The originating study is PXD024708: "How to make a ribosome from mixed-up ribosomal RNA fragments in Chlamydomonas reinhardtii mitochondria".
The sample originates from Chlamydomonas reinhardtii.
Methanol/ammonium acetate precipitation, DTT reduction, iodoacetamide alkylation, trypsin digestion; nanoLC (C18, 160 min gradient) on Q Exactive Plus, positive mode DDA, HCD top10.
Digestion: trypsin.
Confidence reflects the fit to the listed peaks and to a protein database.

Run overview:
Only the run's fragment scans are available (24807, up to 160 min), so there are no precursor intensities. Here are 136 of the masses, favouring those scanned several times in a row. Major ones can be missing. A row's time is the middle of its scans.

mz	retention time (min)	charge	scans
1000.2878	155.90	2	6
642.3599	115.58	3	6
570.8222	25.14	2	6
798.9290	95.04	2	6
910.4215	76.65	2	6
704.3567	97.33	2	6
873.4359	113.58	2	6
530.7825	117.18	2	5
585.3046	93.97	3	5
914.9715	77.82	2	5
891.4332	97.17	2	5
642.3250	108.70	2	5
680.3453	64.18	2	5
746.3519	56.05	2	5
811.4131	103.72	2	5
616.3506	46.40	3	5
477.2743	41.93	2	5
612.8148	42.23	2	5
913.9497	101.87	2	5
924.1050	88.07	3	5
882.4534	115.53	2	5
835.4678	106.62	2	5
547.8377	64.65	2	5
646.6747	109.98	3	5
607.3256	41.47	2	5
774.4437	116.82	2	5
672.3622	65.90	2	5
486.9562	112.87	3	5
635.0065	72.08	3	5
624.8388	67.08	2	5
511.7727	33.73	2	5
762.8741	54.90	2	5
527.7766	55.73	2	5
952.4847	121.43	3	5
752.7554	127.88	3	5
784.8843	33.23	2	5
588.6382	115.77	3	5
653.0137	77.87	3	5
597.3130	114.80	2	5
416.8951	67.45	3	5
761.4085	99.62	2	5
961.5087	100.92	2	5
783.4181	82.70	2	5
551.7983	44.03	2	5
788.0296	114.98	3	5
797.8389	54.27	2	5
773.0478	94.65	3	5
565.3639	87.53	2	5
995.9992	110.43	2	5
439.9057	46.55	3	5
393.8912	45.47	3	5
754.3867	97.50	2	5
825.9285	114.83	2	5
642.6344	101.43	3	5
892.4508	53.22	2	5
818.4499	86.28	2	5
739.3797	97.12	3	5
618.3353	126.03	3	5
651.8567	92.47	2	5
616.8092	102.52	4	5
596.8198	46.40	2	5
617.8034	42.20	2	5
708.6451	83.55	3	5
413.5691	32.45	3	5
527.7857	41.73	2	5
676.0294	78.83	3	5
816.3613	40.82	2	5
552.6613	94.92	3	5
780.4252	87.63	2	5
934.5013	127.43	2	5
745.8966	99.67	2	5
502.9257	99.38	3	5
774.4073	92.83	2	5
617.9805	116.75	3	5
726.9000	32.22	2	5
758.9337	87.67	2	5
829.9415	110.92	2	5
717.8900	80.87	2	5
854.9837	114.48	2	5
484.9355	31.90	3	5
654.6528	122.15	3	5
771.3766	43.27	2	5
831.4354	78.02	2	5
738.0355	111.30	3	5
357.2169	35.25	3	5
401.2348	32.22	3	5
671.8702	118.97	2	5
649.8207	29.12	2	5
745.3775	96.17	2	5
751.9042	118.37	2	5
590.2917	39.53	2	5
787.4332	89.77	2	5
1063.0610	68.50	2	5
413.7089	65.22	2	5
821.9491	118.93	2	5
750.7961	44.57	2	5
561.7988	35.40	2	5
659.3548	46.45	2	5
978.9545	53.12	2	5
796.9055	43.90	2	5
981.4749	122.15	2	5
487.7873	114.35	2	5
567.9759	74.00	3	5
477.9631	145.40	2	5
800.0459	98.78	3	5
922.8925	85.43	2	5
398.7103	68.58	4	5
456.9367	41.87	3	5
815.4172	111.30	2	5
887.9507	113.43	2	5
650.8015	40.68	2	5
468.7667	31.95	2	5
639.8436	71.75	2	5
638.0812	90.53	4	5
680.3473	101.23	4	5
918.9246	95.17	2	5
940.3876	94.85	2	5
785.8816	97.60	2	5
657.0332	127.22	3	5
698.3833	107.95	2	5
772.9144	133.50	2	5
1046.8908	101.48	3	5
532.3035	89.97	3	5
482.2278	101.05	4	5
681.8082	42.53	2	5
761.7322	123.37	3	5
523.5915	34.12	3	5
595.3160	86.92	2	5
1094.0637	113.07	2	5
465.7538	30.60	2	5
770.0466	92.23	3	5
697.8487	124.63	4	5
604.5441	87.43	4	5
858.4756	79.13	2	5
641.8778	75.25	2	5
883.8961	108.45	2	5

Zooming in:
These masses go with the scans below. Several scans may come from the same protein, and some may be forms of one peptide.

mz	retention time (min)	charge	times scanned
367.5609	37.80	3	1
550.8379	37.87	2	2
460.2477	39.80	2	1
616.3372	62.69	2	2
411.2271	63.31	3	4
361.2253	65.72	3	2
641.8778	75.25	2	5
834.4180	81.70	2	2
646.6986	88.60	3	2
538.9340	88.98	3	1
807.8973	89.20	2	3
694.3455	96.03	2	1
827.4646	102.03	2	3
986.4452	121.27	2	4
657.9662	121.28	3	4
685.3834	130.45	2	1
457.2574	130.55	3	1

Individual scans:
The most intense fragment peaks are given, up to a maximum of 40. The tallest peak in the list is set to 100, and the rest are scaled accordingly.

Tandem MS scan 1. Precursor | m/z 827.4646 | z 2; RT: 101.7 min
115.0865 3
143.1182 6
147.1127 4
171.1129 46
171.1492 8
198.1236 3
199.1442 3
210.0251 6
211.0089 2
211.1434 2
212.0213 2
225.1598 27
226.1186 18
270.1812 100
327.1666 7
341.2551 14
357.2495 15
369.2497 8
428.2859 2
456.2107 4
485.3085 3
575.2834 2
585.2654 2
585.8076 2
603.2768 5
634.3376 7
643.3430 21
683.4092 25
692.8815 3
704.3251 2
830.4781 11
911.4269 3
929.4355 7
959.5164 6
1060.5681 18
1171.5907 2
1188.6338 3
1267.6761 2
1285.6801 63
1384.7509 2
Best match: VAVVPQTEFPTGAPLK
Posterior probability: 99%
From: Uncharacterized protein (CHLRE_09g415550v5, A8J4Z4)
Assignments: 143.12 (a2), 147.11 (y1), 171.11 (b2), 171.15 (int VV-CO), 198.12 (int PQ-CO), 199.14 (int VV), 211.14 (int PL), 226.12 (int PQ), 270.18 (b3), 327.17 (int PQT), 341.26 (a4), 357.25 (y3), 369.25 (b4), 428.29 (y4), 456.21 (int PQTE), 485.31 (y5), 585.81 (y11-H2O++), 603.28 (int PQTEF), 634.34 (y12-H2O++), 643.34 (y12++), 683.41 (y7), 692.88 (y13++), 830.48 (y8), 959.52 (y9), 1060.57 (y10), 1171.59 (y11-NH3), 1188.63 (y11), 1267.68 (y12-H2O), 1285.68 (y12), 1384.75 (y13)

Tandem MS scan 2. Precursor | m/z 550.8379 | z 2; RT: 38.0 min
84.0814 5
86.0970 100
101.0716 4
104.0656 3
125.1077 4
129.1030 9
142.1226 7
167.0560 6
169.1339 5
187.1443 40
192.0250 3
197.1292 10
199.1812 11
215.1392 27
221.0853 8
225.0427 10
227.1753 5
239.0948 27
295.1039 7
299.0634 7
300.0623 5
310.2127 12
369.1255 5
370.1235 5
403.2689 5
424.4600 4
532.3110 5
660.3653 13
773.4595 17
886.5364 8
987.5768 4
Best match: LTIIQEQKK
Posterior probability: 99%
From: 40S ribosomal protein S4 (CHLRE_06g308250v5, A8IMP6)
Assignments: 84.08 (K-NH3 immonium), 86.10 (L/I immonium), 101.07 (Q immonium), 129.10 (y1-H2O), 187.14 (a2), 197.13 (b2-H2O), 199.18 (int II-CO), 215.14 (b2), 227.18 (int II), 310.21 (b3-H2O), 403.27 (y3), 532.31 (y4), 660.37 (y5), 773.46 (y6), 886.54 (y7), 987.58 (y8)

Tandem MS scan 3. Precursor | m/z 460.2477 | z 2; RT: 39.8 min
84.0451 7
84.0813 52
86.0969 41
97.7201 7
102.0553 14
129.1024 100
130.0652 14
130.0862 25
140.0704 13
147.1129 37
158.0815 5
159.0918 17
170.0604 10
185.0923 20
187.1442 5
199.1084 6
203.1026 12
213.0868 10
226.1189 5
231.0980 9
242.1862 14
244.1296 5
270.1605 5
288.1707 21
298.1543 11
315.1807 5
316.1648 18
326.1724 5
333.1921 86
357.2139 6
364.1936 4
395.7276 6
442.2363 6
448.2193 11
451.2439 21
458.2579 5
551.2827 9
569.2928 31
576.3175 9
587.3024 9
Best match: ETLKDWK
Posterior probability: 99%
From: Uncharacterized protein (CHLRE_12g528750v5, A8J597)
Assignments: 84.05 (E-H2O immonium), 84.08 (K-NH3 immonium), 86.10 (L/I immonium), 102.06 (a1), 129.10 (y1-H2O), 130.09 (y1-NH3), 147.11 (y1), 159.09 (W immonium), 203.10 (a2), 213.09 (b2-H2O), 231.10 (b2), 242.19 (int LK), 244.13 (int KD), 315.18 (y2-H2O), 316.16 (y2-NH3), 326.17 (b3-H2O), 333.19 (y2), 357.21 (int LKD), 395.73 (y6++), 448.22 (y3), 451.24 (precursor-H2O++), 458.26 (int TLKD), 569.29 (b5-H2O), 576.32 (y4), 587.30 (b5)

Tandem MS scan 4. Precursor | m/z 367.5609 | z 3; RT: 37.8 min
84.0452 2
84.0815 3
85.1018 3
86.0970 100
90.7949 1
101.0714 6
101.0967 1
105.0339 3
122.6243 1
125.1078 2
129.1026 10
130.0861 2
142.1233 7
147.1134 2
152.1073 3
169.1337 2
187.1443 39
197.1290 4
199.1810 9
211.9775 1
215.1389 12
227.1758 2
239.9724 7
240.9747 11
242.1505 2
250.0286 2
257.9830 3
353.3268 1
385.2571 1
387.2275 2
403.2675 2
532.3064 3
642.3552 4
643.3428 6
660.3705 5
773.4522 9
The same neutral mass as scan 2, at another charge and at about the same time. Recurring here: scan 2's b2, y3, y4, y5 and y6.
Best match: LTIIQEQKK
Posterior probability: 99%
From: 40S ribosomal protein S4 (CHLRE_06g308250v5, A8IMP6)
Assignments: 84.05 (E-H2O immonium), 84.08 (K-NH3 immonium), 86.10 (L/I immonium), 101.07 (Q immonium), 129.10 (y1-H2O), 130.09 (y1-NH3), 147.11 (y1), 187.14 (a2), 197.13 (b2-H2O), 199.18 (int II-CO), 215.14 (b2), 227.18 (int II), 242.15 (int IQ), 385.26 (y3-H2O), 387.23 (y6++), 403.27 (y3), 532.31 (y4), 642.36 (y5-H2O), 643.34 (y5-NH3), 660.37 (y5), 773.45 (y6)

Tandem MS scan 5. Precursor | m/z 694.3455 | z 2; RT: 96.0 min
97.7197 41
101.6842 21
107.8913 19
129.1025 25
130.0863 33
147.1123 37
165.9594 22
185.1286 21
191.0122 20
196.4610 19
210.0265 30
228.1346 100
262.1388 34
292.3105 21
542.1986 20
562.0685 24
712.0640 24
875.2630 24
Best match: LNAPYHWMLDK
Posterior probability: 90%
From: 40S ribosomal protein S4 (CHLRE_06g308250v5, A8IMP6)
Assignments: 129.10 (y1-H2O), 130.09 (y1-NH3), 147.11 (y1), 228.13 (b2), 262.14 (y2)

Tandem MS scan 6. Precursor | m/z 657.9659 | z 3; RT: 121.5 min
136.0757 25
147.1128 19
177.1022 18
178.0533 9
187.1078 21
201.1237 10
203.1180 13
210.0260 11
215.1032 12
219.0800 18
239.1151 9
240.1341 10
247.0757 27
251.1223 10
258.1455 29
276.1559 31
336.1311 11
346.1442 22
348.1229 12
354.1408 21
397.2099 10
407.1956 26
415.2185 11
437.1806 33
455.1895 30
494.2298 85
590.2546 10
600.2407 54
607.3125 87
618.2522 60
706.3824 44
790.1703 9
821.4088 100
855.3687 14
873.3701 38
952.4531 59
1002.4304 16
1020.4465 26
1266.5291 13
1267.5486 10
Best match: TDHTYPTGFMDVISMEK
Posterior probability: 99%
From: 40S ribosomal protein S4 (CHLRE_06g308250v5, A8IMP6)
Assignments: 136.08 (Y immonium), 147.11 (y1), 187.11 (int DV-CO), 201.12 (int IS), 215.10 (int DV), 219.08 (int SM), 239.12 (int HT), 247.08 (int MD), 258.15 (y2-H2O), 276.16 (y2), 336.13 (b3-H2O), 346.14 (int MDV), 348.12 (int SME), 354.14 (b3), 407.20 (y3), 415.22 (int DVIS), 437.18 (b4-H2O), 455.19 (b4), 494.23 (y4), 590.25 (a5), 600.24 (b5-H2O), 607.31 (y5), 618.25 (b5), 706.38 (y6), 821.41 (y7), 855.37 (b8-H2O), 873.37 (b8), 952.45 (y8), 1002.43 (b9-H2O), 1020.45 (b9)

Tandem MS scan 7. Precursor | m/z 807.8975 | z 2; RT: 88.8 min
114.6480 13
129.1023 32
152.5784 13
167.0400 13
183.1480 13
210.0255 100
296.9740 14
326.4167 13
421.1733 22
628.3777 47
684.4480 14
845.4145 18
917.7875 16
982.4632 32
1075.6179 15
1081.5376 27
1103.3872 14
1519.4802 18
Best match: GSFEIVHIEDAAGNR
Posterior probability: 90%
From: 40S ribosomal protein S4 (CHLRE_06g308250v5, A8IMP6)
Assignments: 421.17 (b4), 845.41 (y8), 982.46 (y9), 1081.54 (y10)

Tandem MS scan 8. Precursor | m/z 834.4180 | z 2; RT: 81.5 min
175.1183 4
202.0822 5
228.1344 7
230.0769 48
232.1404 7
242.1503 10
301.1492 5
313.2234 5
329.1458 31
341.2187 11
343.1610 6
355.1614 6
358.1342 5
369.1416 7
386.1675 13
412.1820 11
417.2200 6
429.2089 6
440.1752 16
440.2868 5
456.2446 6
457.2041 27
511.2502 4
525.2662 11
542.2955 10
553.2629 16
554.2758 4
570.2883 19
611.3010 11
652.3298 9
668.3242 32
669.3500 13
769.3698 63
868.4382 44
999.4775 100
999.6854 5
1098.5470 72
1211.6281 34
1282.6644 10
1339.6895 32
Best match: NDVGALVMVTGGHNAGR
Posterior probability: 99%
From: 40S ribosomal protein S4 (CHLRE_06g308250v5, A8IMP6)
Assignments: 175.12 (y1), 202.08 (a2), 228.13 (int VGA), 230.08 (b2), 232.14 (y2), 242.15 (int GAL), 301.15 (a3), 329.15 (b3), 341.22 (int VGAL), 343.16 (int DVGA), 369.14 (b4-NH3), 386.17 (b4), 417.22 (y4), 429.21 (a5), 440.18 (b5-NH3), 457.20 (b5), 542.30 (a6), 553.26 (b6-NH3), 554.28 (y5), 570.29 (b6), 611.30 (y6), 652.33 (b7-NH3), 668.32 (y7), 669.35 (b7), 769.37 (y8), 868.44 (y9), 999.48 (y10), 1098.55 (y11), 1211.63 (y12), 1282.66 (y13), 1339.69 (y14)

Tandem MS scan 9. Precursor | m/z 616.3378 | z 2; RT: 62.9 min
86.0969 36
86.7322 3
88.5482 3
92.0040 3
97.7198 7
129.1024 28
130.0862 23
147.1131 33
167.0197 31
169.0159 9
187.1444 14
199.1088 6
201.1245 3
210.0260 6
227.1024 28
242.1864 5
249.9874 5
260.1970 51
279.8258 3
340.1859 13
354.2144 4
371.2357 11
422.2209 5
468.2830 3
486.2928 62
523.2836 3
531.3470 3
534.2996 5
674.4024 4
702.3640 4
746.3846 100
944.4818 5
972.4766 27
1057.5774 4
Best match: TIRYPDPEIK
Posterior probability: 99%
From: 40S ribosomal protein S4 (CHLRE_06g308250v5, A8IMP6)
Assignments: 86.10 (L/I immonium), 129.10 (y1-H2O), 130.09 (y1-NH3), 147.11 (y1), 187.14 (a2), 199.11 (int PE-CO), 227.10 (int PE), 242.19 (y2-H2O), 260.20 (y2), 340.19 (int PEI), 354.21 (b3-NH3), 371.24 (b3), 422.22 (b7++), 468.28 (y4-H2O), 486.29 (y4), 534.30 (b4), 746.38 (b6), 944.48 (a8), 972.48 (b8)

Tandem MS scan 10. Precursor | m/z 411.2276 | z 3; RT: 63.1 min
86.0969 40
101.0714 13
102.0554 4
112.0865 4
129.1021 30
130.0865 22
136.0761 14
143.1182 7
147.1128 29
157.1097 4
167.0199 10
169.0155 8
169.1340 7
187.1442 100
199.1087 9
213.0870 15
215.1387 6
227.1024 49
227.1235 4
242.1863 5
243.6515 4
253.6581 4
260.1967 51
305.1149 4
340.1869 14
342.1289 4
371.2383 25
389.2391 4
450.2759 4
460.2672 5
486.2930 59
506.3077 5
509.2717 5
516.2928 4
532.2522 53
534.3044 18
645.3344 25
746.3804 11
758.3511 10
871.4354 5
Same neutral mass as scan 9, at another charge and at about the same time. Shared peaks include that scan's b3, b4, b6, y1, y2 and y4.
Best match: TIRYPDPEIK
Posterior probability: 99%
From: 40S ribosomal protein S4 (CHLRE_06g308250v5, A8IMP6)
Assignments: 86.10 (L/I immonium), 102.06 (E immonium), 112.09 (R-NH3 immonium), 129.10 (y1-H2O), 130.09 (y1-NH3), 136.08 (Y immonium), 147.11 (y1), 187.14 (a2), 199.11 (int PE-CO), 213.09 (int PD), 215.14 (b2), 227.10 (int PE), 242.19 (y2-H2O), 243.65 (y4++), 260.20 (y2), 340.19 (int PEI), 342.13 (int DPE), 371.24 (b3), 389.24 (y3), 486.29 (y4), 506.31 (a4), 509.27 (y8++), 516.29 (b4-H2O), 532.25 (int RYPD), 534.30 (b4), 746.38 (b6)

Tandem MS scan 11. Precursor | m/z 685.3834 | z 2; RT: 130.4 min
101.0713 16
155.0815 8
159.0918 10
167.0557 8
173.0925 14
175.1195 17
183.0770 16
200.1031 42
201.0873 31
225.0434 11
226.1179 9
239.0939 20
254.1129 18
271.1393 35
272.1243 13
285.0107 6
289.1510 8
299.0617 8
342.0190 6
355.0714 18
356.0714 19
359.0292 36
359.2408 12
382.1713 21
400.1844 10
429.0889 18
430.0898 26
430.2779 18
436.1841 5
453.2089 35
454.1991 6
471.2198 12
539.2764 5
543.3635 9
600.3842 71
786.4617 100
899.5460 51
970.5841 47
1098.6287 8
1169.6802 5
Best match: EAAQALWGLAALR
Posterior probability: 99%
From: Uncharacterized protein (CHLRE_09g415550v5, A8J4Z4)
Assignments: 101.07 (Q immonium), 159.09 (W immonium), 173.09 (a2), 175.12 (y1), 183.08 (b2-H2O), 200.10 (int AQ), 201.09 (b2), 254.11 (b3-H2O), 271.14 (int AAQ), 272.12 (b3), 359.24 (y3), 382.17 (b4-H2O), 400.18 (b4), 430.28 (y4), 453.21 (b5-H2O), 471.22 (b5), 543.36 (y5), 600.38 (y6), 786.46 (y7), 899.55 (y8), 970.58 (y9), 1169.68 (y11)

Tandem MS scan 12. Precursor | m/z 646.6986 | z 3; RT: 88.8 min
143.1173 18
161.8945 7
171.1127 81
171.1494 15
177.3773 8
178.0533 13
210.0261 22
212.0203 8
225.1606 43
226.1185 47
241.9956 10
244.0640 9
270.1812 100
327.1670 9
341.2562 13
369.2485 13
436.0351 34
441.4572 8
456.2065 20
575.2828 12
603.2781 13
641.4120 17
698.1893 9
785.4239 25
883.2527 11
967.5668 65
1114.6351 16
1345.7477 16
Against scan 1, this peptide measures about 284.16 Da heavier. Recurring here: scan 1's b2, b3 and b4. Moved by the same mass, divided by the ion's charge: scan 1's y3 to 641.41 (y5 here), y7 to 967.57 (y9 here), y8 to 1114.64 (y10 here), y12++ to 785.42 (y14++ here).
Best match: VAVVPQTEFPTGAPLKQR
Posterior probability: 90%
From: Uncharacterized protein (CHLRE_09g415550v5, A8J4Z4)
Assignments: 143.12 (a2), 171.11 (b2), 226.12 (int PQ), 270.18 (b3), 327.17 (int PQT), 341.26 (a4), 369.25 (b4), 456.21 (int PQTE), 603.28 (int PQTEF), 641.41 (y5), 785.42 (y14++), 967.57 (y9), 1114.64 (y10)

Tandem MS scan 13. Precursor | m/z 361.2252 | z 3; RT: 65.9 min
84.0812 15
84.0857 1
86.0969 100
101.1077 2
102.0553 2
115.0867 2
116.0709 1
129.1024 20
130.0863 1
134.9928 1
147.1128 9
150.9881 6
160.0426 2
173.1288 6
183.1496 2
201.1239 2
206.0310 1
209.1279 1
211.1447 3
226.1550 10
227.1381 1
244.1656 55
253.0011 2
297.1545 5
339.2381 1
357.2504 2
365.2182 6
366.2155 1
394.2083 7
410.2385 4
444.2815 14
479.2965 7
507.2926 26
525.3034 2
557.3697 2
Best match: EGKPLISLPK
Posterior probability: 99%
From: 40S ribosomal protein S4 (CHLRE_06g308250v5, A8IMP6)
Assignments: 84.08 (K-NH3 immonium), 86.10 (L/I immonium), 101.11 (K immonium), 102.06 (a1), 129.10 (y1-H2O), 130.09 (y1-NH3), 147.11 (y1), 173.13 (int IS-CO), 183.15 (int PL-CO), 201.12 (int IS), 211.14 (int PL), 226.16 (y2-H2O), 227.14 (y2-NH3), 244.17 (y2), 297.15 (b3-H2O), 339.24 (y3-H2O), 357.25 (y3), 394.21 (b4-H2O), 444.28 (y4), 507.29 (b5-H2O), 525.30 (b5), 557.37 (y5)

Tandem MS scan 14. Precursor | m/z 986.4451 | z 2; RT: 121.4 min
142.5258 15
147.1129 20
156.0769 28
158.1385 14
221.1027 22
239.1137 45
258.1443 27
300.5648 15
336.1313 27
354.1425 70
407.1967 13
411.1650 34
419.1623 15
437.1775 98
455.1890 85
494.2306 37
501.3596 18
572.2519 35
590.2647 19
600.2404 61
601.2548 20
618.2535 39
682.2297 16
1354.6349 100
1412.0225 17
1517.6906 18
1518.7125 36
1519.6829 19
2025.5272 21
The same neutral mass as scan 6, in a different charge state and at about the same time. The peaks in common include that scan's b3, b4, b5, y1, y3 and y4.
Best match: TDHTYPTGFMDVISMEK
Posterior probability: 90%
From: 40S ribosomal protein S4 (CHLRE_06g308250v5, A8IMP6)
Assignments: 147.11 (y1), 221.10 (int HT-H2O), 239.11 (int HT), 258.14 (y2-H2O), 336.13 (b3-H2O), 354.14 (b3), 407.20 (y3), 437.18 (b4-H2O), 455.19 (b4), 494.23 (y4), 600.24 (b5-H2O), 618.25 (b5), 1354.63 (y12), 1517.69 (y13)

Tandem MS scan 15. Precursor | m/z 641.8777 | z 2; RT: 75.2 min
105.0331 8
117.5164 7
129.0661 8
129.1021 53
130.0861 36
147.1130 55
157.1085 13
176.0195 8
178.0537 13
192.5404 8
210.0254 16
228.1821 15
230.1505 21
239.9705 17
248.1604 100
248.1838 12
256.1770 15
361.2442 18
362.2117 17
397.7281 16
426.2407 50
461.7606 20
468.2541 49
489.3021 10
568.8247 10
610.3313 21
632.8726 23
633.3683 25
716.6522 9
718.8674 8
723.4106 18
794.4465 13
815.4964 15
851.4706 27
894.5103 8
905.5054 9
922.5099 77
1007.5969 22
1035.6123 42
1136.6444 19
Best match: RVPDAALAGALTK
Posterior probability: 99%
From: Uncharacterized protein (CHLRE_09g415550v5, A8J4Z4)
Assignments: 129.07 (int AG), 129.10 (y1-H2O), 130.09 (y1-NH3), 147.11 (y1), 228.18 (a2), 230.15 (y2-H2O), 248.16 (y2), 256.18 (b2), 361.24 (y3), 362.21 (b7++), 397.73 (b8++), 426.24 (b9++), 461.76 (b10++), 468.25 (b4), 489.30 (y5), 568.82 (b12++), 610.33 (b6), 632.87 (precursor-H2O++), 633.37 (precursor-NH3++), 723.41 (b7), 794.45 (b8), 815.50 (y9), 851.47 (b9), 894.51 (a10), 922.51 (b10), 1136.64 (b12)

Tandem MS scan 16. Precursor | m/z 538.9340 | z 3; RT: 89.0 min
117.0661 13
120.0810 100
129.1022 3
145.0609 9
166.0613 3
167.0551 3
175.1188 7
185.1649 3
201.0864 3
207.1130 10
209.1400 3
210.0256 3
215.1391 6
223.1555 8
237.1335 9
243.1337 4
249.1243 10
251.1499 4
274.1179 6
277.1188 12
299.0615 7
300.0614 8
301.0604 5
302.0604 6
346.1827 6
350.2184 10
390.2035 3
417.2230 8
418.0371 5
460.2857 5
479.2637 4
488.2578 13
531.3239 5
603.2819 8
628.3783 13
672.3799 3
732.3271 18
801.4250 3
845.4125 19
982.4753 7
Best match: GSFEIVHIEDAAGNR
Posterior probability: 99%
From: 40S ribosomal protein S4 (CHLRE_06g308250v5, A8IMP6)
Assignments: 117.07 (a2), 120.08 (F immonium), 145.06 (b2), 175.12 (y1), 209.14 (int VH-CO), 215.14 (int EI-CO), 223.16 (int HI-CO), 237.13 (int VH), 243.13 (int EI), 249.12 (int FE-CO), 251.15 (int HI), 274.12 (b3-H2O), 277.12 (int FE), 346.18 (y3), 350.22 (int IVH), 390.20 (int FEI), 417.22 (y4), 479.26 (int EIVH), 488.26 (y5), 603.28 (y6), 732.33 (y7), 845.41 (y8), 982.48 (y9)

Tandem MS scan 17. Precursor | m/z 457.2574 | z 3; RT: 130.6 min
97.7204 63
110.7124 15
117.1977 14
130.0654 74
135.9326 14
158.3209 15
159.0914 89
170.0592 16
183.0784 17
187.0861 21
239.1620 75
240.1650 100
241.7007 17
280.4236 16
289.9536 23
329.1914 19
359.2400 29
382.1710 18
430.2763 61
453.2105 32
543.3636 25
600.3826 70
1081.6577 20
The same neutral mass as scan 11, at another charge and at about the same time. The peaks in common include scan 11's y3, y4, y5 and y6.
Best match: EAAQALWGLAALR
Posterior probability: 90%
From: Uncharacterized protein (CHLRE_09g415550v5, A8J4Z4)
Assignments: 159.09 (W immonium), 183.08 (b2-H2O), 359.24 (y3), 382.17 (b4-H2O), 430.28 (y4), 453.21 (b5-H2O), 543.36 (y5), 600.38 (y6)

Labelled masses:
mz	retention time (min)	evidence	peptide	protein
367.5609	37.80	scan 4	LTIIQEQKK	40S ribosomal protein S4 (A8IMP6)
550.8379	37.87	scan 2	LTIIQEQKK	40S ribosomal protein S4 (A8IMP6)
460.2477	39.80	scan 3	ETLKDWK	Uncharacterized protein (A8J597)
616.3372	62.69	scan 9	TIRYPDPEIK	40S ribosomal protein S4 (A8IMP6)
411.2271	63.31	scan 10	TIRYPDPEIK	40S ribosomal protein S4 (A8IMP6)
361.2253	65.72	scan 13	EGKPLISLPK	40S ribosomal protein S4 (A8IMP6)
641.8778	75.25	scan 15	RVPDAALAGALTK	Uncharacterized protein (A8J4Z4)
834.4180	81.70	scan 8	NDVGALVMVTGGHNAGR	40S ribosomal protein S4 (A8IMP6)
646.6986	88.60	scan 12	VAVVPQTEFPTGAPLKQR	Uncharacterized protein (A8J4Z4)
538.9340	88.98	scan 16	GSFEIVHIEDAAGNR	40S ribosomal protein S4 (A8IMP6)
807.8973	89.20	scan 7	GSFEIVHIEDAAGNR	40S ribosomal protein S4 (A8IMP6)
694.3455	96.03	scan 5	LNAPYHWMLDK	40S ribosomal protein S4 (A8IMP6)
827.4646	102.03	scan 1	VAVVPQTEFPTGAPLK	Uncharacterized protein (A8J4Z4)
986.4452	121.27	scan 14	TDHTYPTGFMDVISMEK	40S ribosomal protein S4 (A8IMP6)
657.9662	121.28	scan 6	TDHTYPTGFMDVISMEK	40S ribosomal protein S4 (A8IMP6)
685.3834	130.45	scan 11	EAAQALWGLAALR	Uncharacterized protein (A8J4Z4)
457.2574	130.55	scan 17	EAAQALWGLAALR	Uncharacterized protein (A8J4Z4)

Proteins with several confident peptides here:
- Scans 1, 11, 12, 15 and 17: 4 peptides of Uncharacterized protein (CHLRE_09g415550v5, A8J4Z4). These scans cover residues 210-235 and 451-468 of its 494 residues.
- Scans 2, 4, 5, 6, 7, 8, 9, 10, 13, 14 and 16: 7 peptides of 40S ribosomal protein S4 (CHLRE_06g308250v5, A8IMP6). These scans cover residues 12-22, 78-94, 146-155, 175-191, 203-217, 231-240 and 246-254 of its 261 residues.